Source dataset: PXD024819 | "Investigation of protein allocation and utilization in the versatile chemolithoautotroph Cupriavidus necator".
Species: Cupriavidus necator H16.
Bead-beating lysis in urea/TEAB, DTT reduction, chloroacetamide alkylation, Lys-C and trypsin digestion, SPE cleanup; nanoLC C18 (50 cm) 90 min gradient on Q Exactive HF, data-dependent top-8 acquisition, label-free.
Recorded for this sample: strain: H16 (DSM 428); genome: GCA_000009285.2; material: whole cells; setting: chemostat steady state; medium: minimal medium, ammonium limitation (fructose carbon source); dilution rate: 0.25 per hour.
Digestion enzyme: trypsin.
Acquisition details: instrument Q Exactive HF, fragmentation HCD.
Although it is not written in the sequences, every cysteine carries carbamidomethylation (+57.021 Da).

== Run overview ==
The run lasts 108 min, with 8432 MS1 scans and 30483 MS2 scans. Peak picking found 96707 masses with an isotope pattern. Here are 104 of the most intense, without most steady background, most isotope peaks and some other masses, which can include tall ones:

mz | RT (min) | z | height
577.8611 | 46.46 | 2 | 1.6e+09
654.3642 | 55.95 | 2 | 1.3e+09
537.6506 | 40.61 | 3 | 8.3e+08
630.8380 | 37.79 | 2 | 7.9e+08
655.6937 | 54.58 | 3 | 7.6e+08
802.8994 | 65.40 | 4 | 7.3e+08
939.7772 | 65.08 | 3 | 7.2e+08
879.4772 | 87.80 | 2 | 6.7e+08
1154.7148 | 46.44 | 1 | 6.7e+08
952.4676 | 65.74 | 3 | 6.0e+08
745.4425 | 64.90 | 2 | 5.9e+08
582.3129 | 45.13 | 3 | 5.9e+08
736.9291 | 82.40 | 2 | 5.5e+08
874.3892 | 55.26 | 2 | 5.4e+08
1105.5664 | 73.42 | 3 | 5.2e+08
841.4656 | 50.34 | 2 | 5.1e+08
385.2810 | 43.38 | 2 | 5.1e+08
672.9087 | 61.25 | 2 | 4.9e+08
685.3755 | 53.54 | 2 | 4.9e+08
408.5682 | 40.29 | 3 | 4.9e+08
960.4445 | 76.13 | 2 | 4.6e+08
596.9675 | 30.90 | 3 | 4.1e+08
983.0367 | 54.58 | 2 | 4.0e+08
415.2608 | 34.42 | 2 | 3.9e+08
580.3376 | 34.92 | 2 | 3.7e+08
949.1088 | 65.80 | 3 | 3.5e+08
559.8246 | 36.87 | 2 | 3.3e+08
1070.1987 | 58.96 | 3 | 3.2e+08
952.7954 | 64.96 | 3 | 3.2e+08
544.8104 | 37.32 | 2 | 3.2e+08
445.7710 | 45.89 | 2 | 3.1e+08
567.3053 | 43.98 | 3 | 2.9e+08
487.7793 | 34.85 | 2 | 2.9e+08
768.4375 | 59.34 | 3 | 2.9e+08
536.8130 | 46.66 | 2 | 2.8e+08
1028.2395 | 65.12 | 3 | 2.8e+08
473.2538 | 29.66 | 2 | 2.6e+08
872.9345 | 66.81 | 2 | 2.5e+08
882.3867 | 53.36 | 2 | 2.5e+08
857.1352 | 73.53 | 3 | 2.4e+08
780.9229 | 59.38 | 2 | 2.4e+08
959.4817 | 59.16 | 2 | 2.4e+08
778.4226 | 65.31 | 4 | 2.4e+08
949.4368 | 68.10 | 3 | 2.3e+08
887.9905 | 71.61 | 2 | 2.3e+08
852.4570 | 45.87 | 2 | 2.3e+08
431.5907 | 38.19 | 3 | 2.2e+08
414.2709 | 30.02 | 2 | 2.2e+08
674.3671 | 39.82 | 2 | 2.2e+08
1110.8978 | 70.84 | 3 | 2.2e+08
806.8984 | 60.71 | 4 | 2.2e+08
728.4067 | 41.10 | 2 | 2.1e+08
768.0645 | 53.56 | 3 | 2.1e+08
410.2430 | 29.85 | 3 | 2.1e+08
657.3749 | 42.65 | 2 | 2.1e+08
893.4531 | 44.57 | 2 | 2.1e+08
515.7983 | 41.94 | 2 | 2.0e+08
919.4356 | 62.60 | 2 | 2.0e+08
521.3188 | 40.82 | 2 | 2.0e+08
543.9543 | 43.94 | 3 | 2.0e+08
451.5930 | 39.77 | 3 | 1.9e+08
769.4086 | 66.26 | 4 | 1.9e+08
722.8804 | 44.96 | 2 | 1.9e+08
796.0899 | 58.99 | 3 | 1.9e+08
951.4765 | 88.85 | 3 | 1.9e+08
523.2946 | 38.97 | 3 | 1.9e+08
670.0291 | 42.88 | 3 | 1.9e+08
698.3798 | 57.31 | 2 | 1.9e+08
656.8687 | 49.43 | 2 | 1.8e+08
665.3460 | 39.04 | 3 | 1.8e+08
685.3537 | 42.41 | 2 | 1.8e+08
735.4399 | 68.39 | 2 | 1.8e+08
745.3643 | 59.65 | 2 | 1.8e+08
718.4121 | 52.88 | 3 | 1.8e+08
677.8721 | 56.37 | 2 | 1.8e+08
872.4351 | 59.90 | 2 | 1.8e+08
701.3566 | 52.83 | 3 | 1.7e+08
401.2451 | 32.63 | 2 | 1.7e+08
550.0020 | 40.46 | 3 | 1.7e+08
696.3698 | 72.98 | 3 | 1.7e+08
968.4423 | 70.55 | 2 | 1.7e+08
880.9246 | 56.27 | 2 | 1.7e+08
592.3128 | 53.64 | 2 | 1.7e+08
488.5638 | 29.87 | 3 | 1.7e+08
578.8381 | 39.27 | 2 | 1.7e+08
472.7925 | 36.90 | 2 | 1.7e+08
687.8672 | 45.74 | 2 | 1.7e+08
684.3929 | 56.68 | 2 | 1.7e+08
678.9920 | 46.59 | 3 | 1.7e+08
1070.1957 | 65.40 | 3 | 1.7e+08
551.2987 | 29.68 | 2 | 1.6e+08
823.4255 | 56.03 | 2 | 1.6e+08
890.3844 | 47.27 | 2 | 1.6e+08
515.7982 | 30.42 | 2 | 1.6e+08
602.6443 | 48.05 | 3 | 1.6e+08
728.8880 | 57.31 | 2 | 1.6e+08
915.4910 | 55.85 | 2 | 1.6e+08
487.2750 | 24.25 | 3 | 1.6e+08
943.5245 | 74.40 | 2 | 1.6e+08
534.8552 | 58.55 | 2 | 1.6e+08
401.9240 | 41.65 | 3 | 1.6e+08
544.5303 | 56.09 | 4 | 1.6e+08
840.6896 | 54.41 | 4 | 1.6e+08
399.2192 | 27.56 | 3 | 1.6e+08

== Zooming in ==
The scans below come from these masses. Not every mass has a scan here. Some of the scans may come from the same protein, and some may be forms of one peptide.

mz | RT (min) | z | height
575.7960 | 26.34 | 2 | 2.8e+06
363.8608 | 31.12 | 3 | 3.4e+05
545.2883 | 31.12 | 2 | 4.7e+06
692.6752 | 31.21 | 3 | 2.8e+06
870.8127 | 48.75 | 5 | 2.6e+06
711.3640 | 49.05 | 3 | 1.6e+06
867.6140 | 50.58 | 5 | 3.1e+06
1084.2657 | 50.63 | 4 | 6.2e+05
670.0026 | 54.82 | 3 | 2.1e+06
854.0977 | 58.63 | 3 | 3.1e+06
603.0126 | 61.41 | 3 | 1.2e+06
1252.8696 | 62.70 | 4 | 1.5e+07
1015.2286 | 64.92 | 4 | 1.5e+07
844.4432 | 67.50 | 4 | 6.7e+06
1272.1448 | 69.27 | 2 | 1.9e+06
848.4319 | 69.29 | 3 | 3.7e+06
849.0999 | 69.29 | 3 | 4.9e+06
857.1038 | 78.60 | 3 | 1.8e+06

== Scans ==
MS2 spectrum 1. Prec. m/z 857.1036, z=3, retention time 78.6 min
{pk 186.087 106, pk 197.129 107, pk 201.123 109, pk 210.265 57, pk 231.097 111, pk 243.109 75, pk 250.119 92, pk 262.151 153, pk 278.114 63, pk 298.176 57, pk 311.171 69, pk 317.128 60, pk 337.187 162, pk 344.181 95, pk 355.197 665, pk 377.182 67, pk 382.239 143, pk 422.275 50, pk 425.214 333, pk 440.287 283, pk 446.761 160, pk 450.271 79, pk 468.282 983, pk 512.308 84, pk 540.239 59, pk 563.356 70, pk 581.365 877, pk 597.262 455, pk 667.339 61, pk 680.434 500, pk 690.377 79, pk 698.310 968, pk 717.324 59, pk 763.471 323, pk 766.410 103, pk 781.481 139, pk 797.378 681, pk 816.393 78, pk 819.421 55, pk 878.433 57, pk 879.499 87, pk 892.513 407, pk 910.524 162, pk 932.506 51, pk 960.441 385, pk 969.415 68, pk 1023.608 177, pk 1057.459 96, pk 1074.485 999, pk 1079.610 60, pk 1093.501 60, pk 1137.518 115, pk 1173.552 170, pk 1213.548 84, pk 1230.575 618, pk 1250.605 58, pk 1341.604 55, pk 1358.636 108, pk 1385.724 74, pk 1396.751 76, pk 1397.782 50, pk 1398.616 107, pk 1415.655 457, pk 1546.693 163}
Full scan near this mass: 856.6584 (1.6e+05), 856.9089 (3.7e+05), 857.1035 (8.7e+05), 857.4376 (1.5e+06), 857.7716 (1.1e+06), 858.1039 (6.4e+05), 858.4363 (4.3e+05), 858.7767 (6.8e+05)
Sequence: (+26)-LGTGLLVTELMGQGVNYVTGDYSR
Estimated probability: 85%
Also possible: none found
Identified fragments:
{pk 186.087 106 = int. GQ, pk 197.129 107 = b(2), pk 201.123 109 = int. VT, pk 210.265 57 = ?, pk 231.097 111 = int. TE, pk 243.109 75 = int. GQG, pk 250.119 92 = int. NY-CO, pk 262.151 153 = y(2), pk 278.114 63 = int. NY, pk 298.176 57 = b(3), pk 311.171 69 = ?, pk 317.128 60 = int. MGQ, pk 337.187 162 = b(4)-H2O, pk 344.181 95 = int. TEL, pk 355.197 665 = b(4), pk 377.182 67 = int. VNY, pk 382.239 143 = ?, pk 422.275 50 = ?, pk 425.214 333 = y(3), pk 440.287 283 = a(5), pk 446.761 160 = ?, pk 450.271 79 = b(5)-H2O, pk 468.282 983 = b(5), pk 512.308 84 = ?, pk 540.239 59 = y(4), pk 563.356 70 = b(6)-H2O, pk 581.365 877 = b(6), pk 597.262 455 = y(5), pk 667.339 61 = ?, pk 680.434 500 = b(7), pk 690.377 79 = ?, pk 698.310 968 = y(6), pk 717.324 59 = ?, pk 763.471 323 = b(8)-H2O, pk 766.410 103 = ?, pk 781.481 139 = b(8), pk 797.378 681 = y(7), pk 816.393 78 = ?, pk 819.421 55 = ?, pk 878.433 57 = ?, pk 879.499 87 = ?, pk 892.513 407 = b(9)-H2O, pk 910.524 162 = b(9), pk 932.506 51 = ?, pk 960.441 385 = y(8), pk 969.415 68 = ?, pk 1023.608 177 = b(10), pk 1057.459 96 = y(9)-NH3, pk 1074.485 999 = y(9), pk 1079.610 60 = ?, pk 1093.501 60 = ?, pk 1137.518 115 = ?, pk 1173.552 170 = y(10), pk 1213.548 84 = y(11)-NH3, pk 1230.575 618 = y(11), pk 1250.605 58 = ?, pk 1341.604 55 = y(12)-NH3, pk 1358.636 108 = y(12), pk 1385.724 74 = ?, pk 1396.751 76 = b(14), pk 1397.782 50 = ?, pk 1398.616 107 = y(13)-NH3, pk 1415.655 457 = y(13), pk 1546.693 163 = y(14)}

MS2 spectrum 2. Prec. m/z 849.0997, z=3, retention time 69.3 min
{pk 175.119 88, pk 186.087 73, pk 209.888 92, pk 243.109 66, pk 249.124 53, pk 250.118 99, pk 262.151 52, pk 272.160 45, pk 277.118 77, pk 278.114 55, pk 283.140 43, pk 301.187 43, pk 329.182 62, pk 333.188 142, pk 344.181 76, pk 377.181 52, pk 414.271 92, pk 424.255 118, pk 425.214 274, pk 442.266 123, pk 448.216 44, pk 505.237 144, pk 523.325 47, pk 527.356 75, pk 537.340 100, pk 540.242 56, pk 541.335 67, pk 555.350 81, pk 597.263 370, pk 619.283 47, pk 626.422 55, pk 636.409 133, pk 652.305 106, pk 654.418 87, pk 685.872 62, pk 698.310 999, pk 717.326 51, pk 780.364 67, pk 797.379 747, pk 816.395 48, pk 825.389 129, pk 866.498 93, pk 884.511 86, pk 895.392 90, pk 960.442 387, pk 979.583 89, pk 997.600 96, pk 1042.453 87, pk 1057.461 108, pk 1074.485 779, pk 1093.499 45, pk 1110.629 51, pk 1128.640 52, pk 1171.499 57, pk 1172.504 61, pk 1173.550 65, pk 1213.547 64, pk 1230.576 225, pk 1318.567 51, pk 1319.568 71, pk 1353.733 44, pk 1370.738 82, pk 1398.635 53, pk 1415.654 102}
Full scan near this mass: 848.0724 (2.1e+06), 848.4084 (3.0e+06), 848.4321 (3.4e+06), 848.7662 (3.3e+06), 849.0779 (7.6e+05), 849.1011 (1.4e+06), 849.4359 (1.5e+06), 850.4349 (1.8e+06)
Sequence: LGTGLLVTELMGQGVNYVTGDYSR at M+2
Estimated probability: 99%
Also possible: none found
Identified fragments:
{pk 175.119 88 = y(1), pk 186.087 73 = int. GQ, pk 209.888 92 = ?, pk 243.109 66 = int. GQG, pk 249.124 53 = ?, pk 250.118 99 = int. NY-CO, pk 262.151 52 = y(2), pk 272.160 45 = b(3), pk 277.118 77 = ?, pk 278.114 55 = int. NY, pk 283.140 43 = ?, pk 301.187 43 = a(4), pk 329.182 62 = b(4), pk 333.188 142 = ?, pk 344.181 76 = int. TEL, pk 377.181 52 = int. VNY, pk 414.271 92 = a(5), pk 424.255 118 = b(5)-H2O, pk 425.214 274 = y(3), pk 442.266 123 = b(5), pk 448.216 44 = ?, pk 505.237 144 = ?, pk 523.325 47 = ?, pk 527.356 75 = a(6), pk 537.340 100 = b(6)-H2O, pk 540.242 56 = y(4), pk 541.335 67 = ?, pk 555.350 81 = b(6), pk 597.263 370 = y(5), pk 619.283 47 = ?, pk 626.422 55 = a(7), pk 636.409 133 = b(7)-H2O, pk 652.305 106 = ?, pk 654.418 87 = b(7), pk 685.872 62 = ?, pk 698.310 999 = y(6), pk 717.326 51 = ?, pk 780.364 67 = ?, pk 797.379 747 = y(7), pk 816.395 48 = ?, pk 825.389 129 = ?, pk 866.498 93 = b(9)-H2O, pk 884.511 86 = b(9), pk 895.392 90 = ?, pk 960.442 387 = y(8), pk 979.583 89 = b(10)-H2O, pk 997.600 96 = b(10), pk 1042.453 87 = ?, pk 1057.461 108 = y(9)-NH3, pk 1074.485 779 = y(9), pk 1093.499 45 = ?, pk 1110.629 51 = b(11)-H2O, pk 1128.640 52 = b(11), pk 1171.499 57 = ?, pk 1172.504 61 = ?, pk 1173.550 65 = y(10), pk 1213.547 64 = y(11)-NH3, pk 1230.576 225 = y(11), pk 1318.567 51 = ?, pk 1319.568 71 = ?, pk 1353.733 44 = ?, pk 1370.738 82 = b(14), pk 1398.635 53 = y(13)-NH3, pk 1415.654 102 = y(13)}

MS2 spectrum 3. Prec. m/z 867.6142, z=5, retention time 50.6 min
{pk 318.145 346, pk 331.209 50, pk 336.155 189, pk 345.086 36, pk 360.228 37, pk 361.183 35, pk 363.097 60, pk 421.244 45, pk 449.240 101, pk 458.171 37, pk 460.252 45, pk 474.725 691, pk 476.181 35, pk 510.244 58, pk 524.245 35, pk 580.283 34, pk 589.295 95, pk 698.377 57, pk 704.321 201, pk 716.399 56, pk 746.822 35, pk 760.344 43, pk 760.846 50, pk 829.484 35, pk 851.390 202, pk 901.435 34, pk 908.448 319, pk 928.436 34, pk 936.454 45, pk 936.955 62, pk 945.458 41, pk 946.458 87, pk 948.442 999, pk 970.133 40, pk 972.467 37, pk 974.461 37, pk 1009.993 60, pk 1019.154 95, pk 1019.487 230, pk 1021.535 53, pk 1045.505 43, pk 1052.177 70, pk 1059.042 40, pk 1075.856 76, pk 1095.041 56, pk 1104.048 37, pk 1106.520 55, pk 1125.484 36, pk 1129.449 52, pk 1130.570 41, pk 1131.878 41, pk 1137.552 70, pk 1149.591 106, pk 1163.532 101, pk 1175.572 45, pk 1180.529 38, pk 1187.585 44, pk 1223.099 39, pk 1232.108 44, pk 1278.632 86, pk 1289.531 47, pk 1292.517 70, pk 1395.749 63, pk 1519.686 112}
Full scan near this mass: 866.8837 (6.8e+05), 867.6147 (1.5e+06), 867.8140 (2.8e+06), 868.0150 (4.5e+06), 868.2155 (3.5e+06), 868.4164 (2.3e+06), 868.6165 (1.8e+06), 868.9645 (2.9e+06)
Sequence: STFLCDSLGQAVFAPHIQIHEQPHTPGAMGSAPFDEEGVR
Estimated probability: 90%
Also possible: none found
Identified fragments:
{pk 318.145 346 = b(3)-H2O, pk 331.209 50 = y(3), pk 336.155 189 = b(3), pk 345.086 36 = int. CDS-H2O, pk 360.228 37 = ?, pk 361.183 35 = ?, pk 363.097 60 = int. CDS, pk 421.244 45 = a(4), pk 449.240 101 = b(4), pk 458.171 37 = ?, pk 460.252 45 = y(4), pk 474.725 691 = y(8) 2+, pk 476.181 35 = int. LCDS, pk 510.244 58 = y(9) 2+, pk 524.245 35 = ?, pk 580.283 34 = ?, pk 589.295 95 = y(5), pk 698.377 57 = ?, pk 704.321 201 = y(6), pk 716.399 56 = ?, pk 746.822 35 = ?, pk 760.344 43 = y(15) 2+, pk 760.846 50 = y(15) 2+ iso1, pk 829.484 35 = ?, pk 851.390 202 = y(7), pk 901.435 34 = ?, pk 908.448 319 = ?, pk 928.436 34 = ?, pk 936.454 45 = ?, pk 936.955 62 = ?, pk 945.458 41 = ?, pk 946.458 87 = y(26) 3+, pk 948.442 999 = y(8), pk 970.133 40 = y(27) 3+, pk 972.467 37 = ?, pk 974.461 37 = ?, pk 1009.993 60 = ?, pk 1019.154 95 = y(28) 3+, pk 1019.487 230 = y(9), pk 1021.535 53 = ?, pk 1045.505 43 = ?, pk 1052.177 70 = y(29) 3+, pk 1059.042 40 = ?, pk 1075.856 76 = y(30) 3+, pk 1095.041 56 = ?, pk 1104.048 37 = ?, pk 1106.520 55 = y(10), pk 1125.484 36 = ?, pk 1129.449 52 = ?, pk 1130.570 41 = ?, pk 1131.878 41 = ?, pk 1137.552 70 = y(32) 3+, pk 1149.591 106 = ?, pk 1163.532 101 = y(11), pk 1175.572 45 = ?, pk 1180.529 38 = b(11), pk 1187.585 44 = ?, pk 1223.099 39 = ?, pk 1232.108 44 = ?, pk 1278.632 86 = ?, pk 1289.531 47 = ?, pk 1292.517 70 = ?, pk 1395.749 63 = ?, pk 1519.686 112 = y(15)}

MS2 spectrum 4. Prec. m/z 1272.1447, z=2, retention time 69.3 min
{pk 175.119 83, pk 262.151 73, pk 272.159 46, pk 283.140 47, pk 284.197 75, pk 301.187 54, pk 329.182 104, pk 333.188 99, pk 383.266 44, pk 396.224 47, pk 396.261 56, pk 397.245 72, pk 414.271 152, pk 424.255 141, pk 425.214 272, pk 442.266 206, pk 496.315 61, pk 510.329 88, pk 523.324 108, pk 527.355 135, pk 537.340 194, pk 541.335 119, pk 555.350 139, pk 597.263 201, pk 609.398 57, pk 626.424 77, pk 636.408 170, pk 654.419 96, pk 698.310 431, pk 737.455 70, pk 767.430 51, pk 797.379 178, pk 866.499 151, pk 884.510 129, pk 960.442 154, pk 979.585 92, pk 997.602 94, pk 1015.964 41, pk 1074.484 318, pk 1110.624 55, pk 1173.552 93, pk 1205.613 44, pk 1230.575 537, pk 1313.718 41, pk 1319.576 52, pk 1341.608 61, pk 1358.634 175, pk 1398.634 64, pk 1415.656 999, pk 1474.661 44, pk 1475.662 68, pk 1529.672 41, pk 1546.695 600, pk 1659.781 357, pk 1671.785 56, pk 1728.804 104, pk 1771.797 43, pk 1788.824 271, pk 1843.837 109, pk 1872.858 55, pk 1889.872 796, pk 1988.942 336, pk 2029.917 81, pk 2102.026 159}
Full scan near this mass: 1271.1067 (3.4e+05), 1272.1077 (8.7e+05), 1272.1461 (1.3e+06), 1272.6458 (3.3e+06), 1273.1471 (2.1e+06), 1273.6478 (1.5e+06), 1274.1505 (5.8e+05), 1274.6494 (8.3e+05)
Against scan 1, this peptide measures about 26.01 Da lighter. Shared peaks include that scan's y(7), y(8), y(9), y(10), y(11), y(12), y(13) and y(14). Shifted by that mass: scan 1's b(3) to 272.159, b(4) to 329.182, b(5) to 442.266, b(6) to 555.350, b(7) to 654.419.
Sequence: LGTGLLVTELMGQGVNYVTGDYSR
Estimated probability: 99%
Also possible: none found
Identified fragments:
{pk 175.119 83 = y(1), pk 262.151 73 = y(2), pk 272.159 46 = b(3), pk 283.140 47 = ?, pk 284.197 75 = int. GLL, pk 301.187 54 = a(4), pk 329.182 104 = b(4), pk 333.188 99 = ?, pk 383.266 44 = int. GLLV, pk 396.224 47 = ?, pk 396.261 56 = ?, pk 397.245 72 = ?, pk 414.271 152 = a(5), pk 424.255 141 = b(5)-H2O, pk 425.214 272 = y(3), pk 442.266 206 = b(5), pk 496.315 61 = ?, pk 510.329 88 = ?, pk 523.324 108 = ?, pk 527.355 135 = a(6), pk 537.340 194 = b(6)-H2O, pk 541.335 119 = ?, pk 555.350 139 = b(6), pk 597.263 201 = y(5), pk 609.398 57 = ?, pk 626.424 77 = a(7), pk 636.408 170 = b(7)-H2O, pk 654.419 96 = b(7), pk 698.310 431 = y(6), pk 737.455 70 = b(8)-H2O, pk 767.430 51 = ?, pk 797.379 178 = y(7), pk 866.499 151 = b(9)-H2O, pk 884.510 129 = b(9), pk 960.442 154 = y(8), pk 979.585 92 = b(10)-H2O, pk 997.602 94 = b(10), pk 1015.964 41 = ?, pk 1074.484 318 = y(9), pk 1110.624 55 = b(11)-H2O, pk 1173.552 93 = y(10), pk 1205.613 44 = ?, pk 1230.575 537 = y(11), pk 1313.718 41 = b(13), pk 1319.576 52 = ?, pk 1341.608 61 = y(12)-NH3, pk 1358.634 175 = y(12), pk 1398.634 64 = y(13)-NH3, pk 1415.656 999 = y(13), pk 1474.661 44 = ?, pk 1475.662 68 = ?, pk 1529.672 41 = y(14)-NH3, pk 1546.695 600 = y(14), pk 1659.781 357 = y(15), pk 1671.785 56 = ?, pk 1728.804 104 = ?, pk 1771.797 43 = y(16)-NH3, pk 1788.824 271 = y(16), pk 1843.837 109 = ?, pk 1872.858 55 = y(17)-NH3, pk 1889.872 796 = y(17), pk 1988.942 336 = y(18), pk 2029.917 81 = ?, pk 2102.026 159 = y(19)}

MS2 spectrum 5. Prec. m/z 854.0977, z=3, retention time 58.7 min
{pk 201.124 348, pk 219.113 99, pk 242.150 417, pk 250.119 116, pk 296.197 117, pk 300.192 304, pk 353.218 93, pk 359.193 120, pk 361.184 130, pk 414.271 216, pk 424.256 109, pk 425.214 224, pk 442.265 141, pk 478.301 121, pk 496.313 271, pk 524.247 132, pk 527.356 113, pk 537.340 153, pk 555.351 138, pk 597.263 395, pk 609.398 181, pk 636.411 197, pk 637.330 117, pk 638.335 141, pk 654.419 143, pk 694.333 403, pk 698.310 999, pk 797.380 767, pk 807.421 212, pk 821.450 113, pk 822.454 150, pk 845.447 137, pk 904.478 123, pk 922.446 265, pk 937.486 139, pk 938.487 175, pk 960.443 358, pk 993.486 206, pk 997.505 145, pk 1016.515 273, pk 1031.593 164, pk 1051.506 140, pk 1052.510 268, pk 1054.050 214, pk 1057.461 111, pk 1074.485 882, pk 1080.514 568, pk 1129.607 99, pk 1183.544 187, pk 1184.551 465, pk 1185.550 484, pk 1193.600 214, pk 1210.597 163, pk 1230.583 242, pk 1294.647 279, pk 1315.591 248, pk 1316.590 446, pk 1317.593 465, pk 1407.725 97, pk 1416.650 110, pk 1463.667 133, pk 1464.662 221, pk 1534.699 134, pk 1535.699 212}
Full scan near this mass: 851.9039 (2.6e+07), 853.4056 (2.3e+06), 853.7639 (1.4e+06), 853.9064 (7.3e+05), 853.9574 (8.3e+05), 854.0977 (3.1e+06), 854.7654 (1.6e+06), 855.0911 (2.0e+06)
Sequence: LGTGLLVTELM(ox)GQGVNYVTGDYSR at M+1
Estimated probability: 90%
Also possible: none found
Identified fragments:
{pk 201.124 348 = ?, pk 219.113 99 = ?, pk 242.150 417 = ?, pk 250.119 116 = ?, pk 296.197 117 = ?, pk 300.192 304 = ?, pk 353.218 93 = ?, pk 359.193 120 = ?, pk 361.184 130 = ?, pk 414.271 216 = a(5), pk 424.256 109 = b(5)-H2O, pk 425.214 224 = y(3), pk 442.265 141 = b(5), pk 478.301 121 = ?, pk 496.313 271 = ?, pk 524.247 132 = ?, pk 527.356 113 = a(6), pk 537.340 153 = b(6)-H2O, pk 555.351 138 = b(6), pk 597.263 395 = y(5), pk 609.398 181 = ?, pk 636.411 197 = b(7)-H2O, pk 637.330 117 = ?, pk 638.335 141 = ?, pk 654.419 143 = b(7), pk 694.333 403 = ?, pk 698.310 999 = y(6), pk 797.380 767 = y(7), pk 807.421 212 = ?, pk 821.450 113 = ?, pk 822.454 150 = ?, pk 845.447 137 = ?, pk 904.478 123 = ?, pk 922.446 265 = ?, pk 937.486 139 = ?, pk 938.487 175 = ?, pk 960.443 358 = y(8), pk 993.486 206 = ?, pk 997.505 145 = ?, pk 1016.515 273 = ?, pk 1031.593 164 = ?, pk 1051.506 140 = ?, pk 1052.510 268 = ?, pk 1054.050 214 = ?, pk 1057.461 111 = y(9)-NH3, pk 1074.485 882 = y(9), pk 1080.514 568 = ?, pk 1129.607 99 = ?, pk 1183.544 187 = ?, pk 1184.551 465 = ?, pk 1185.550 484 = ?, pk 1193.600 214 = ?, pk 1210.597 163 = ?, pk 1230.583 242 = y(11), pk 1294.647 279 = ?, pk 1315.591 248 = ?, pk 1316.590 446 = ?, pk 1317.593 465 = ?, pk 1407.725 97 = ?, pk 1416.650 110 = ?, pk 1463.667 133 = ?, pk 1464.662 221 = ?, pk 1534.699 134 = ?, pk 1535.699 212 = ?}

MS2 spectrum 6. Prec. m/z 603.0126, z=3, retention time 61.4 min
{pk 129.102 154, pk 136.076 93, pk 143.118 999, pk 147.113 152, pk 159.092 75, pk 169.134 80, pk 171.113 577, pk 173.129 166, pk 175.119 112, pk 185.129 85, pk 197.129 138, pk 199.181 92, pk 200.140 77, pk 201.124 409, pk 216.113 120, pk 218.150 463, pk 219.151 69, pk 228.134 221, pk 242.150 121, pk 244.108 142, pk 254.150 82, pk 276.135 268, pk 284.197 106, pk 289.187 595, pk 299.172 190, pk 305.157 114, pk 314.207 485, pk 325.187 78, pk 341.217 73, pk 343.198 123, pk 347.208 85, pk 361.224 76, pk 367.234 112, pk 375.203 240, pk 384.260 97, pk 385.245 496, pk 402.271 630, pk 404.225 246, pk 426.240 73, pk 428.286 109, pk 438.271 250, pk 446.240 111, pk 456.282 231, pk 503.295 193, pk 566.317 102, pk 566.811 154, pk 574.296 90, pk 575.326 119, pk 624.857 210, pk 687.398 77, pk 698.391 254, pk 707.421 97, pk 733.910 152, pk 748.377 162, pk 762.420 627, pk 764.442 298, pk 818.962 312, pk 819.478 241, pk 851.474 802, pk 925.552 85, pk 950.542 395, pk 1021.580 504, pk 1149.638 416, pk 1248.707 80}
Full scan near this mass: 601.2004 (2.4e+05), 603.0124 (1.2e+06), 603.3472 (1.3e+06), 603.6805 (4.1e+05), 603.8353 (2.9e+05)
Sequence: GLLGAFVQAVSGGALYRK
Estimated probability: 99%
Also possible: none found
Identified fragments:
{pk 129.102 154 = y(1)-H2O, pk 136.076 93 = imm. Y, pk 143.118 999 = a(2), pk 147.113 152 = y(1), pk 159.092 75 = ?, pk 169.134 80 = ?, pk 171.113 577 = b(2), pk 173.129 166 = ?, pk 175.119 112 = ?, pk 185.129 85 = int. AL, pk 197.129 138 = ?, pk 199.181 92 = ?, pk 200.140 77 = int. VQ-CO, pk 201.124 409 = ?, pk 216.113 120 = ?, pk 218.150 463 = ?, pk 219.151 69 = ?, pk 228.134 221 = int. VQ, pk 242.150 121 = int. LGA, pk 244.108 142 = ?, pk 254.150 82 = ?, pk 276.135 268 = int. GAF, pk 284.197 106 = b(3), pk 289.187 595 = ?, pk 299.172 190 = int. VQA, pk 305.157 114 = ?, pk 314.207 485 = ?, pk 325.187 78 = ?, pk 341.217 73 = b(4), pk 343.198 123 = ?, pk 347.208 85 = ?, pk 361.224 76 = ?, pk 367.234 112 = ?, pk 375.203 240 = int. FVQ, pk 384.260 97 = ?, pk 385.245 496 = ?, pk 402.271 630 = ?, pk 404.225 246 = ?, pk 426.240 73 = y(8) 2+, pk 428.286 109 = ?, pk 438.271 250 = ?, pk 446.240 111 = int. AFVQ, pk 456.282 231 = ?, pk 503.295 193 = ?, pk 566.317 102 = y(11)-H2O 2+, pk 566.811 154 = y(11)-NH3 2+, pk 574.296 90 = ?, pk 575.326 119 = y(11) 2+, pk 624.857 210 = y(12) 2+, pk 687.398 77 = ?, pk 698.391 254 = y(13) 2+, pk 707.421 97 = y(6), pk 733.910 152 = y(14) 2+, pk 748.377 162 = ?, pk 762.420 627 = y(15) 2+, pk 764.442 298 = y(7), pk 818.962 312 = y(16) 2+, pk 819.478 241 = ?, pk 851.474 802 = y(8), pk 925.552 85 = ?, pk 950.542 395 = y(9), pk 1021.580 504 = y(10), pk 1149.638 416 = y(11), pk 1248.707 80 = y(12)}

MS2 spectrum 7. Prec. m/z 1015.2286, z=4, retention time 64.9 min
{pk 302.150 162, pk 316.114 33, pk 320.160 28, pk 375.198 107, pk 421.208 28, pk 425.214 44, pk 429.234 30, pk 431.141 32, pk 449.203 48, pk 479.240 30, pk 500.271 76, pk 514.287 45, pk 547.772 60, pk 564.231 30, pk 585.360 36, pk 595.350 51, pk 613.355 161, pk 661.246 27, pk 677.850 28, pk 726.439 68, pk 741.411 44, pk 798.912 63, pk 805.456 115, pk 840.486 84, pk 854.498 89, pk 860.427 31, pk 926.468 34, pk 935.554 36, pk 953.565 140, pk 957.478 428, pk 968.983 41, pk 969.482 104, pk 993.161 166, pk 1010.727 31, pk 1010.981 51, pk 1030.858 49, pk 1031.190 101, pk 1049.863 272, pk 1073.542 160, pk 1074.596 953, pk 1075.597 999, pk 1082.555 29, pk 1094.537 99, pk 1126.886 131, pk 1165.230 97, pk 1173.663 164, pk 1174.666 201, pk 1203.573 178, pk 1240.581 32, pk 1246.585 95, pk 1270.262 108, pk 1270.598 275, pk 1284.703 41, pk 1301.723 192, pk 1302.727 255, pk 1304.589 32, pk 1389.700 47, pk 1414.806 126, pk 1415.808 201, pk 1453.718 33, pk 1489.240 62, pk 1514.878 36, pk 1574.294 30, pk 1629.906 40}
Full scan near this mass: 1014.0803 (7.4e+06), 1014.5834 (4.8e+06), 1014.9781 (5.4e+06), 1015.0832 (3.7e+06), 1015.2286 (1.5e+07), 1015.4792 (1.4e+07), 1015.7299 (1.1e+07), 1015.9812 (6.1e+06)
Sequence: FTAEDDCAGLAEEELLERAPQDLELFHPWALDAER at M+1
Estimated probability: 99%
Also possible: none found
Identified fragments:
{pk 302.150 162 = b(3)-H2O, pk 316.114 33 = int. AED, pk 320.160 28 = b(3), pk 375.198 107 = y(3), pk 421.208 28 = a(4), pk 425.214 44 = ?, pk 429.234 30 = ?, pk 431.141 32 = int. AEDD, pk 449.203 48 = b(4), pk 479.240 30 = y(8) 2+, pk 500.271 76 = ?, pk 514.287 45 = ?, pk 547.772 60 = y(9) 2+, pk 564.231 30 = b(5), pk 585.360 36 = ?, pk 595.350 51 = ?, pk 613.355 161 = ?, pk 661.246 27 = b(6)-H2O, pk 677.850 28 = y(11) 2+, pk 726.439 68 = ?, pk 741.411 44 = ?, pk 798.912 63 = y(13) 2+, pk 805.456 115 = ?, pk 840.486 84 = ?, pk 854.498 89 = ?, pk 860.427 31 = y(7), pk 926.468 34 = y(23) 3+, pk 935.554 36 = ?, pk 953.565 140 = ?, pk 957.478 428 = y(8), pk 968.983 41 = y(16) 2+, pk 969.482 104 = y(24) 3+, pk 993.161 166 = y(25) 3+, pk 1010.727 31 = prec-NH3 4+, pk 1010.981 51 = prec-NH3 4+ iso1, pk 1030.858 49 = y(26) 3+, pk 1031.190 101 = y(26) 3+ iso1, pk 1049.863 272 = y(27) 3+, pk 1073.542 160 = y(28) 3+, pk 1074.596 953 = ?, pk 1075.597 999 = ?, pk 1082.555 29 = y(18) 2+, pk 1094.537 99 = y(9), pk 1126.886 131 = y(29) 3+, pk 1165.230 97 = y(30) 3+, pk 1173.663 164 = ?, pk 1174.666 201 = ?, pk 1203.573 178 = y(31) 3+, pk 1240.581 32 = ?, pk 1246.585 95 = y(32) 3+, pk 1270.262 108 = y(33) 3+, pk 1270.598 275 = y(33) 3+ iso1, pk 1284.703 41 = ?, pk 1301.723 192 = ?, pk 1302.727 255 = ?, pk 1304.589 32 = ?, pk 1389.700 47 = ?, pk 1414.806 126 = ?, pk 1415.808 201 = ?, pk 1453.718 33 = y(24) 2+, pk 1489.240 62 = y(25) 2+, pk 1514.878 36 = ?, pk 1574.294 30 = y(27) 2+, pk 1629.906 40 = ?}

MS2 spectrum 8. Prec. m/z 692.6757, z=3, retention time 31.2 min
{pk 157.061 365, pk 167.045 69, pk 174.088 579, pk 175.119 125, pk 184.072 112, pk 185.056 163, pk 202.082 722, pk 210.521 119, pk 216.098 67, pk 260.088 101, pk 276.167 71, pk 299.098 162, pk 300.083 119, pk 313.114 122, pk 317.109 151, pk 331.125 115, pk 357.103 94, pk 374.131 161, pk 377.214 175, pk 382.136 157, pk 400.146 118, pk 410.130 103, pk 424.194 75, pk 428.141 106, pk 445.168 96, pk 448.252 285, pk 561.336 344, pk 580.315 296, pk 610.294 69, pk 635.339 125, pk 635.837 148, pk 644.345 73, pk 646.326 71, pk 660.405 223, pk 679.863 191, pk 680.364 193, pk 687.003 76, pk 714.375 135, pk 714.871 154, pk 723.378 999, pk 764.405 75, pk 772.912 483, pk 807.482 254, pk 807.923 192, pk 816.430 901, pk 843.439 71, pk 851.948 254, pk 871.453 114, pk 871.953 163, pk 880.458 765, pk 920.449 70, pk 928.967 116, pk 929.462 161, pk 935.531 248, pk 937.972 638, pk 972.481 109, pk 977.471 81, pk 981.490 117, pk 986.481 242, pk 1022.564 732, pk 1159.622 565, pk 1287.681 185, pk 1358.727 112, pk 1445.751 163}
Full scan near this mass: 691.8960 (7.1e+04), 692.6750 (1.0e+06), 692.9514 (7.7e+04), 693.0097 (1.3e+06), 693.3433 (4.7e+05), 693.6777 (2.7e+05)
Sequence: NSDGASVSAQHSQFVLATTR
Estimated probability: 99%
Also possible: none found
Identified fragments:
{pk 157.061 365 = ?, pk 167.045 69 = ?, pk 174.088 579 = a(2), pk 175.119 125 = y(1), pk 184.072 112 = b(2)-H2O, pk 185.056 163 = b(2)-NH3, pk 202.082 722 = b(2), pk 210.521 119 = ?, pk 216.098 67 = int. SQ, pk 260.088 101 = int. SDG, pk 276.167 71 = y(2), pk 299.098 162 = b(3)-H2O, pk 300.083 119 = b(3)-NH3, pk 313.114 122 = ?, pk 317.109 151 = b(3), pk 331.125 115 = int. SDGA, pk 357.103 94 = b(4)-NH3, pk 374.131 161 = b(4), pk 377.214 175 = y(3), pk 382.136 157 = ?, pk 400.146 118 = ?, pk 410.130 103 = ?, pk 424.194 75 = int. SAQH, pk 428.141 106 = b(5)-NH3, pk 445.168 96 = b(5), pk 448.252 285 = y(4), pk 561.336 344 = y(5), pk 580.315 296 = y(10) 2+, pk 610.294 69 = ?, pk 635.339 125 = y(11)-H2O 2+, pk 635.837 148 = y(11)-NH3 2+, pk 644.345 73 = y(11) 2+, pk 646.326 71 = ?, pk 660.405 223 = y(6), pk 679.863 191 = y(12) 2+, pk 680.364 193 = y(12) 2+ iso1, pk 687.003 76 = prec-NH3 3+, pk 714.375 135 = y(13)-H2O 2+, pk 714.871 154 = y(13)-NH3 2+, pk 723.378 999 = y(13) 2+, pk 764.405 75 = y(14)-NH3 2+, pk 772.912 483 = y(14) 2+, pk 807.482 254 = ?, pk 807.923 192 = y(15)-NH3 2+, pk 816.430 901 = y(15) 2+, pk 843.439 71 = y(16)-NH3 2+, pk 851.948 254 = y(16) 2+, pk 871.453 114 = y(17)-H2O 2+, pk 871.953 163 = y(17)-NH3 2+, pk 880.458 765 = y(17) 2+, pk 920.449 70 = ?, pk 928.967 116 = y(18)-H2O 2+, pk 929.462 161 = y(18)-NH3 2+, pk 935.531 248 = y(8), pk 937.972 638 = y(18) 2+, pk 972.481 109 = y(19)-H2O 2+, pk 977.471 81 = ?, pk 981.490 117 = y(19) 2+, pk 986.481 242 = ?, pk 1022.564 732 = y(9), pk 1159.622 565 = y(10), pk 1287.681 185 = y(11), pk 1358.727 112 = y(12), pk 1445.751 163 = y(13)}

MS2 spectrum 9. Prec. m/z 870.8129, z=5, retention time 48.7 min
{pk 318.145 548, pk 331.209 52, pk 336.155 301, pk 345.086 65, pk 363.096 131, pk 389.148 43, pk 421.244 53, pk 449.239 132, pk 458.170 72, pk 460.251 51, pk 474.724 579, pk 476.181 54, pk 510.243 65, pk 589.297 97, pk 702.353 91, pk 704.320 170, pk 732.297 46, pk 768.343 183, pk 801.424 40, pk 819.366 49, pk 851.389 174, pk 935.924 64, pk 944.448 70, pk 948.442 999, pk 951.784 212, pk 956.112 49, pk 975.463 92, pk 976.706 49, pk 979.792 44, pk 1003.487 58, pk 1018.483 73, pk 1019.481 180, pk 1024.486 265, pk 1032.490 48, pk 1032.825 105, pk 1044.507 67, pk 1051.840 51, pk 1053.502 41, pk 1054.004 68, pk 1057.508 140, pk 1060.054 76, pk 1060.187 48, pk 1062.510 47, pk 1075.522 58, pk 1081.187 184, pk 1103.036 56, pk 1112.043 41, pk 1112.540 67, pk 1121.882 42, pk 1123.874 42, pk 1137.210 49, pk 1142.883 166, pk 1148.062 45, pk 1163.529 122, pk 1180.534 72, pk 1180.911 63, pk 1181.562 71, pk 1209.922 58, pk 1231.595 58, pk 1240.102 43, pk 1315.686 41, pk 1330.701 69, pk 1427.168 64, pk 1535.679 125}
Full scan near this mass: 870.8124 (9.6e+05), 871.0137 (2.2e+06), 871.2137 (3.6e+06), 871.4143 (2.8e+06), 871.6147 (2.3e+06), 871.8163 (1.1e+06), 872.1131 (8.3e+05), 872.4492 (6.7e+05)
Compared with scan 3, this peptide measures about 15.99 Da heavier. The peaks in common include that scan's y(5), y(6), y(7), y(8), y(8) 2+, y(9), y(9) 2+ and y(11). Moved by the same mass, divided by the ion's charge: that scan's y(15) to 1535.679, y(15) 2+ to 768.343, y(26) 3+ to 951.784, y(27) 3+ to 975.463, y(28) 3+ to 1024.486.
Sequence: STFLCDSLGQAVFAPHIQIHEQPHTPGAM(ox)GSAPFDEEGVR
Estimated probability: 98%
Also possible: none found
Identified fragments:
{pk 318.145 548 = b(3)-H2O, pk 331.209 52 = y(3), pk 336.155 301 = b(3), pk 345.086 65 = int. CDS-H2O, pk 363.096 131 = int. CDS, pk 389.148 43 = int. LCD, pk 421.244 53 = a(4), pk 449.239 132 = b(4), pk 458.170 72 = ?, pk 460.251 51 = y(4), pk 474.724 579 = y(8) 2+, pk 476.181 54 = int. LCDS, pk 510.243 65 = y(9) 2+, pk 589.297 97 = y(5), pk 702.353 91 = ?, pk 704.320 170 = y(6), pk 732.297 46 = ?, pk 768.343 183 = y(15) 2+, pk 801.424 40 = ?, pk 819.366 49 = ?, pk 851.389 174 = y(7), pk 935.924 64 = y(18) 2+, pk 944.448 70 = ?, pk 948.442 999 = y(8), pk 951.784 212 = y(26) 3+, pk 956.112 49 = ?, pk 975.463 92 = y(27) 3+, pk 976.706 49 = ?, pk 979.792 44 = ?, pk 1003.487 58 = ?, pk 1018.483 73 = ?, pk 1019.481 180 = y(9), pk 1024.486 265 = y(28) 3+, pk 1032.490 48 = ?, pk 1032.825 105 = ?, pk 1044.507 67 = ?, pk 1051.840 51 = ?, pk 1053.502 41 = ?, pk 1054.004 68 = ?, pk 1057.508 140 = y(29) 3+, pk 1060.054 76 = ?, pk 1060.187 48 = ?, pk 1062.510 47 = ?, pk 1075.522 58 = ?, pk 1081.187 184 = y(30) 3+, pk 1103.036 56 = ?, pk 1112.043 41 = ?, pk 1112.540 67 = ?, pk 1121.882 42 = ?, pk 1123.874 42 = y(31) 3+, pk 1137.210 49 = ?, pk 1142.883 166 = y(32) 3+, pk 1148.062 45 = ?, pk 1163.529 122 = y(11), pk 1180.534 72 = b(11), pk 1180.911 63 = ?, pk 1181.562 71 = ?, pk 1209.922 58 = ?, pk 1231.595 58 = b(22)-H2O 2+, pk 1240.102 43 = ?, pk 1315.686 41 = ?, pk 1330.701 69 = ?, pk 1427.168 64 = y(26) 2+, pk 1535.679 125 = y(15)}

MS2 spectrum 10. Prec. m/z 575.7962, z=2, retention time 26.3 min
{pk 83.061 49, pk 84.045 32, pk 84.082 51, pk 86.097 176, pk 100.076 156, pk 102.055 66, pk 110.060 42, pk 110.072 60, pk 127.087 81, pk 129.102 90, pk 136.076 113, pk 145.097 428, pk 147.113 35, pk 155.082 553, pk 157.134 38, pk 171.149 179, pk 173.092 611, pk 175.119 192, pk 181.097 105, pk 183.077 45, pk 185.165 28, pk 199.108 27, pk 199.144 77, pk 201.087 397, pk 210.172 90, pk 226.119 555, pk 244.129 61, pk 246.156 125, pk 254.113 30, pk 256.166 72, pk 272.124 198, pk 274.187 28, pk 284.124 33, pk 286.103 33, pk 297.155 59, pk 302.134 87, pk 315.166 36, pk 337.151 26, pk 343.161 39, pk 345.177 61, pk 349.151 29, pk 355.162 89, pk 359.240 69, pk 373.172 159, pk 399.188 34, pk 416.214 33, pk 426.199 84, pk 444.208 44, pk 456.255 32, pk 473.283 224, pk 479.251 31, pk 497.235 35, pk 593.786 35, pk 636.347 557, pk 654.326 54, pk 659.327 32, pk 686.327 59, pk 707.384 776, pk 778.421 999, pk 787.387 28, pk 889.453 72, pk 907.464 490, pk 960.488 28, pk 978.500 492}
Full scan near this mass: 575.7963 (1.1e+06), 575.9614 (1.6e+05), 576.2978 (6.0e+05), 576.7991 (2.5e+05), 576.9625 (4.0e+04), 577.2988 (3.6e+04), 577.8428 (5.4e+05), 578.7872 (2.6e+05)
Sequence: ATAEAAYNIAR
Estimated probability: 99%
Also possible: none found
Identified fragments:
{pk 83.061 49 = ?, pk 84.045 32 = imm. E-H2O, pk 84.082 51 = ?, pk 86.097 176 = imm. L/I, pk 100.076 156 = ?, pk 102.055 66 = imm. E, pk 110.060 42 = ?, pk 110.072 60 = ?, pk 127.087 81 = ?, pk 129.102 90 = ?, pk 136.076 113 = imm. Y, pk 145.097 428 = a(2), pk 147.113 35 = ?, pk 155.082 553 = b(2)-H2O, pk 157.134 38 = ?, pk 171.149 179 = ?, pk 173.092 611 = b(2), pk 175.119 192 = y(1), pk 181.097 105 = ?, pk 183.077 45 = int. AE-H2O, pk 185.165 28 = ?, pk 199.108 27 = ?, pk 199.144 77 = ?, pk 201.087 397 = int. AE, pk 210.172 90 = ?, pk 226.119 555 = b(3)-H2O, pk 244.129 61 = b(3), pk 246.156 125 = y(2), pk 254.113 30 = int. AEA-H2O, pk 256.166 72 = ?, pk 272.124 198 = int. AEA, pk 274.187 28 = ?, pk 284.124 33 = int. TAE-H2O, pk 286.103 33 = ?, pk 297.155 59 = ?, pk 302.134 87 = int. TAE, pk 315.166 36 = ?, pk 337.151 26 = ?, pk 343.161 39 = int. AEAA, pk 345.177 61 = a(4), pk 349.151 29 = int. AYN, pk 355.162 89 = b(4)-H2O, pk 359.240 69 = y(3), pk 373.172 159 = b(4), pk 399.188 34 = ?, pk 416.214 33 = a(5), pk 426.199 84 = b(5)-H2O, pk 444.208 44 = b(5), pk 456.255 32 = y(4)-NH3, pk 473.283 224 = y(4), pk 479.251 31 = ?, pk 497.235 35 = b(6)-H2O, pk 593.786 35 = ?, pk 636.347 557 = y(5), pk 654.326 54 = ?, pk 659.327 32 = ?, pk 686.327 59 = ?, pk 707.384 776 = y(6), pk 778.421 999 = y(7), pk 787.387 28 = ?, pk 889.453 72 = y(8)-H2O, pk 907.464 490 = y(8), pk 960.488 28 = y(9)-H2O, pk 978.500 492 = y(9)}

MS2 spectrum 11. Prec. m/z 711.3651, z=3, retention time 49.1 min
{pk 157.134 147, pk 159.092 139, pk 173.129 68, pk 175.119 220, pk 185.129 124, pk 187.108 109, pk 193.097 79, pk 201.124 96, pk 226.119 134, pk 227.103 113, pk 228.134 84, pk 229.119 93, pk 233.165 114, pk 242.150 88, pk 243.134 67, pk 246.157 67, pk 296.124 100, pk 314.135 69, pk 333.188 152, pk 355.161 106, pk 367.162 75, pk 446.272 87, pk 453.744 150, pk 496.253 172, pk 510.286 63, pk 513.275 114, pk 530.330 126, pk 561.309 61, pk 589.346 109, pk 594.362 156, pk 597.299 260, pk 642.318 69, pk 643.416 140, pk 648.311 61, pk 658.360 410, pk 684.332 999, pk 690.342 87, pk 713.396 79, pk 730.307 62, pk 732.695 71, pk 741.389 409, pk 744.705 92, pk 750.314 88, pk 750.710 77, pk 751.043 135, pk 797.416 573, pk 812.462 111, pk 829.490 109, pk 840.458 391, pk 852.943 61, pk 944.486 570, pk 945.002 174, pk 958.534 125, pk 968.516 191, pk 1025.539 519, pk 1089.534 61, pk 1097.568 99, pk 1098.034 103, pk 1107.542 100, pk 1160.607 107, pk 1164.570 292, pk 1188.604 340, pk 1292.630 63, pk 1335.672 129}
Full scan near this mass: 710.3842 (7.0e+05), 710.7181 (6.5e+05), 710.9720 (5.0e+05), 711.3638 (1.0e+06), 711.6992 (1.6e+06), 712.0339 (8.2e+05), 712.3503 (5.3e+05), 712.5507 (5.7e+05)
Sequence: DVVRDGVVQGYFLSTYSAR
Estimated probability: 99%
Also possible: none found
Identified fragments:
{pk 157.134 147 = ?, pk 159.092 139 = ?, pk 173.129 68 = int. LS-CO, pk 175.119 220 = y(1), pk 185.129 124 = ?, pk 187.108 109 = a(2), pk 193.097 79 = ?, pk 201.124 96 = int. LS, pk 226.119 134 = ?, pk 227.103 113 = ?, pk 228.134 84 = int. VQ, pk 229.119 93 = ?, pk 233.165 114 = ?, pk 242.150 88 = ?, pk 243.134 67 = ?, pk 246.157 67 = y(2), pk 296.124 100 = ?, pk 314.135 69 = ?, pk 333.188 152 = y(3), pk 355.161 106 = ?, pk 367.162 75 = ?, pk 446.272 87 = ?, pk 453.744 150 = ?, pk 496.253 172 = y(4), pk 510.286 63 = ?, pk 513.275 114 = b(10) 2+, pk 530.330 126 = ?, pk 561.309 61 = ?, pk 589.346 109 = ?, pk 594.362 156 = ?, pk 597.299 260 = y(5), pk 642.318 69 = b(6), pk 643.416 140 = ?, pk 648.311 61 = ?, pk 658.360 410 = ?, pk 684.332 999 = y(6), pk 690.342 87 = ?, pk 713.396 79 = a(7), pk 730.307 62 = ?, pk 732.695 71 = ?, pk 741.389 409 = b(7), pk 744.705 92 = ?, pk 750.314 88 = ?, pk 750.710 77 = ?, pk 751.043 135 = ?, pk 797.416 573 = y(7), pk 812.462 111 = a(8), pk 829.490 109 = ?, pk 840.458 391 = b(8), pk 852.943 61 = ?, pk 944.486 570 = y(8), pk 945.002 174 = ?, pk 958.534 125 = ?, pk 968.516 191 = b(9), pk 1025.539 519 = b(10), pk 1089.534 61 = y(9)-H2O, pk 1097.568 99 = ?, pk 1098.034 103 = ?, pk 1107.542 100 = y(9), pk 1160.607 107 = a(11), pk 1164.570 292 = y(10), pk 1188.604 340 = b(11), pk 1292.630 63 = y(11), pk 1335.672 129 = b(12)}
Likely also present: IREIHEQIPDTHLVMHGSSSVPQEWLEIIR (5+), giving 530.330 = y(4); 643.416 = y(5); 829.490 = y(6); 958.534 = y(7)

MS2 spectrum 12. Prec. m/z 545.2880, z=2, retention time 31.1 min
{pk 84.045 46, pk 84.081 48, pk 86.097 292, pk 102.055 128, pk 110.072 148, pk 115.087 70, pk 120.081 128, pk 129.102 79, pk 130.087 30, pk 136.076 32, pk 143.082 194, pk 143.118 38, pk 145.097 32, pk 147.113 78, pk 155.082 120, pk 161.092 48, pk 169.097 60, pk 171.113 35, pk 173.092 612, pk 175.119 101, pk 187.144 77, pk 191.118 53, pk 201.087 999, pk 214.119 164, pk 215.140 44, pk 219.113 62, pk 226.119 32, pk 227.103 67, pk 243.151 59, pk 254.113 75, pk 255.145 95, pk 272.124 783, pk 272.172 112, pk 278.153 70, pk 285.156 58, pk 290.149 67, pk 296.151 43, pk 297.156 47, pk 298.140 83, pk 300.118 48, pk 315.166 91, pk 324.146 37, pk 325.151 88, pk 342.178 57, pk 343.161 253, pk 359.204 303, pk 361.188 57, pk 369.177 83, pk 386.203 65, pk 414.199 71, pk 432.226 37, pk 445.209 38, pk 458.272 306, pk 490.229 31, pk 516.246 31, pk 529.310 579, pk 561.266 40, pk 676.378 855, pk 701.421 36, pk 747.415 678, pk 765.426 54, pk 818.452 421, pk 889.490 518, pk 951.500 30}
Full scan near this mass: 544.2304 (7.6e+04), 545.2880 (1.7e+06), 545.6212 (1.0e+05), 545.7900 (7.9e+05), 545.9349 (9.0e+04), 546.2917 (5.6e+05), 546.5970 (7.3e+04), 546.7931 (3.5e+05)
Sequence: AEAAAFAVSPR
Estimated probability: 99%
Also possible: none found
Identified fragments:
{pk 84.045 46 = imm. E-H2O, pk 84.081 48 = ?, pk 86.097 292 = ?, pk 102.055 128 = imm. E, pk 110.072 148 = ?, pk 115.087 70 = int. AA-CO, pk 120.081 128 = imm. F, pk 129.102 79 = ?, pk 130.087 30 = ?, pk 136.076 32 = ?, pk 143.082 194 = int. AA, pk 143.118 38 = int. AV-CO, pk 145.097 32 = ?, pk 147.113 78 = ?, pk 155.082 120 = ?, pk 161.092 48 = ?, pk 169.097 60 = ?, pk 171.113 35 = int. AV, pk 173.092 612 = a(2), pk 175.119 101 = y(1), pk 187.144 77 = ?, pk 191.118 53 = int. AF-CO, pk 201.087 999 = b(2), pk 214.119 164 = int. AAA, pk 215.140 44 = ?, pk 219.113 62 = int. AF, pk 226.119 32 = ?, pk 227.103 67 = ?, pk 243.151 59 = ?, pk 254.113 75 = b(3)-H2O, pk 255.145 95 = y(2)-NH3, pk 272.124 783 = b(3), pk 272.172 112 = y(2), pk 278.153 70 = ?, pk 285.156 58 = ?, pk 290.149 67 = int. AAF, pk 296.151 43 = ?, pk 297.156 47 = ?, pk 298.140 83 = ?, pk 300.118 48 = ?, pk 315.166 91 = a(4), pk 324.146 37 = ?, pk 325.151 88 = b(4)-H2O, pk 342.178 57 = y(3)-NH3, pk 343.161 253 = b(4), pk 359.204 303 = y(3), pk 361.188 57 = int. AAAF, pk 369.177 83 = ?, pk 386.203 65 = a(5), pk 414.199 71 = b(5), pk 432.226 37 = ?, pk 445.209 38 = ?, pk 458.272 306 = y(4), pk 490.229 31 = ?, pk 516.246 31 = ?, pk 529.310 579 = y(5), pk 561.266 40 = b(6), pk 676.378 855 = y(6), pk 701.421 36 = ?, pk 747.415 678 = y(7), pk 765.426 54 = ?, pk 818.452 421 = y(8), pk 889.490 518 = y(9), pk 951.500 30 = ?}

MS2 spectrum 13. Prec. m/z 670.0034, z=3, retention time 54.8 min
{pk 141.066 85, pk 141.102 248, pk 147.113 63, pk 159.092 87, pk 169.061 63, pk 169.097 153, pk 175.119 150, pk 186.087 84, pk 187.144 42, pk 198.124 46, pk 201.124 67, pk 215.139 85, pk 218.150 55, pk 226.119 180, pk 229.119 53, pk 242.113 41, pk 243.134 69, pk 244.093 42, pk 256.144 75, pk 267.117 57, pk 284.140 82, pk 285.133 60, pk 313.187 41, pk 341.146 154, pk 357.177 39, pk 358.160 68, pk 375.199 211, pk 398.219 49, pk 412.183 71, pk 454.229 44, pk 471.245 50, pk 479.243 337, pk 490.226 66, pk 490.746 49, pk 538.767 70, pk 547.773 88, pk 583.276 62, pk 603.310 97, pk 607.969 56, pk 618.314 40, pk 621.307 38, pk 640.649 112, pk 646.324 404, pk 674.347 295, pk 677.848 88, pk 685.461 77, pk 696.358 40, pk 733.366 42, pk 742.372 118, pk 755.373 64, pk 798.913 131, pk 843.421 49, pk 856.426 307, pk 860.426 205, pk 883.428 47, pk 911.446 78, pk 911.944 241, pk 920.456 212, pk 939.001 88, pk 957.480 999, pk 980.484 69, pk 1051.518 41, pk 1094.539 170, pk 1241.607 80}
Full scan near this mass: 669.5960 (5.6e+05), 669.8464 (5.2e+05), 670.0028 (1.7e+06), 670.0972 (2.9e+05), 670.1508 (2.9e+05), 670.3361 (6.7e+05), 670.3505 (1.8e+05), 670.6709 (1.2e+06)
Sequence: APQDLELFHPWALDAER
Estimated probability: 99%
Also possible: none found
Identified fragments:
{pk 141.066 85 = ?, pk 141.102 248 = a(2), pk 147.113 63 = ?, pk 159.092 87 = imm. W, pk 169.061 63 = ?, pk 169.097 153 = b(2), pk 175.119 150 = y(1), pk 186.087 84 = ?, pk 187.144 42 = ?, pk 198.124 46 = int. PQ-CO, pk 201.124 67 = int. DL-CO, pk 215.139 85 = int. LE-CO, pk 218.150 55 = ?, pk 226.119 180 = int. PQ, pk 229.119 53 = int. DL, pk 242.113 41 = ?, pk 243.134 69 = int. LE, pk 244.093 42 = int. QD, pk 256.144 75 = int. PW-CO, pk 267.117 57 = ?, pk 284.140 82 = int. PW, pk 285.133 60 = int. FH, pk 313.187 41 = ?, pk 341.146 154 = int. PQD, pk 357.177 39 = int. QDL, pk 358.160 68 = int. DLE, pk 375.199 211 = y(3), pk 398.219 49 = int. LFH, pk 412.183 71 = b(4), pk 454.229 44 = int. PQDL, pk 471.245 50 = int. DLEL, pk 479.243 337 = y(8) 2+, pk 490.226 66 = y(4), pk 490.746 49 = ?, pk 538.767 70 = y(9)-H2O 2+, pk 547.773 88 = y(9) 2+, pk 583.276 62 = int. PQDLE, pk 603.310 97 = y(5), pk 607.969 56 = ?, pk 618.314 40 = ?, pk 621.307 38 = y(10) 2+, pk 640.649 112 = ?, pk 646.324 404 = y(16) 3+, pk 674.347 295 = y(6), pk 677.848 88 = y(11) 2+, pk 685.461 77 = ?, pk 696.358 40 = int. PQDLEL, pk 733.366 42 = y(12)-H2O 2+, pk 742.372 118 = y(12) 2+, pk 755.373 64 = ?, pk 798.913 131 = y(13) 2+, pk 843.421 49 = ?, pk 856.426 307 = y(14) 2+, pk 860.426 205 = y(7), pk 883.428 47 = ?, pk 911.446 78 = y(15)-H2O 2+, pk 911.944 241 = y(15)-NH3 2+, pk 920.456 212 = y(15) 2+, pk 939.001 88 = ?, pk 957.480 999 = y(8), pk 980.484 69 = ?, pk 1051.518 41 = b(9), pk 1094.539 170 = y(9), pk 1241.607 80 = y(10)}

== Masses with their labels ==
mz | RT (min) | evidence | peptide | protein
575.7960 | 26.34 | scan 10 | ATAEAAYNIAR | pmbA
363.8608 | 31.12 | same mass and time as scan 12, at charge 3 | AEAAAFAVSPR | pmbA
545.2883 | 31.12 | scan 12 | AEAAAFAVSPR | pmbA
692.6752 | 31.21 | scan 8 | NSDGASVSAQHSQFVLATTR | pmbA
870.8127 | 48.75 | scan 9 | STFLCDSLGQAVFAPHIQIHEQPHTPGAM(ox)GSAPFDEEGVR | pmbA
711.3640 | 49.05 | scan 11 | DVVRDGVVQGYFLSTYSAR | pmbA
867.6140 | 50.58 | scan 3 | STFLCDSLGQAVFAPHIQIHEQPHTPGAMGSAPFDEEGVR | pmbA
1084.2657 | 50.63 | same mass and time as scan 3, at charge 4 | STFLCDSLGQAVFAPHIQIHEQPHTPGAMGSAPFDEEGVR | pmbA
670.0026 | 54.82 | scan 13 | APQDLELFHPWALDAER | pmbA
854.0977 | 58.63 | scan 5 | LGTGLLVTELM(ox)GQGVNYVTGDYSR at M+1 | pmbA
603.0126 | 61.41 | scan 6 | GLLGAFVQAVSGGALYRK | pmbA
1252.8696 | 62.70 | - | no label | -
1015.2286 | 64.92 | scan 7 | FTAEDDCAGLAEEELLERAPQDLELFHPWALDAER at M+1 | pmbA
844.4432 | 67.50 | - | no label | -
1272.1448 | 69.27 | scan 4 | LGTGLLVTELMGQGVNYVTGDYSR | pmbA
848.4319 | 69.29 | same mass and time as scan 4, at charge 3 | LGTGLLVTELMGQGVNYVTGDYSR | pmbA
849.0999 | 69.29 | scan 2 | LGTGLLVTELMGQGVNYVTGDYSR at M+2 | pmbA
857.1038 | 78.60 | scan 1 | (+26)-LGTGLLVTELMGQGVNYVTGDYSR | pmbA

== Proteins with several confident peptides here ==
- Scans 1, 2, 3, 4, 5, 6, 7, 8, 9, 10, 11, 12 and 13: 9 peptides of Metalloprotease PmbA (pmbA, Q0K887). These scans cover residues 92-137, 145-155, 158-177, 256-313, 318-336 and 372-395 of its 455 residues.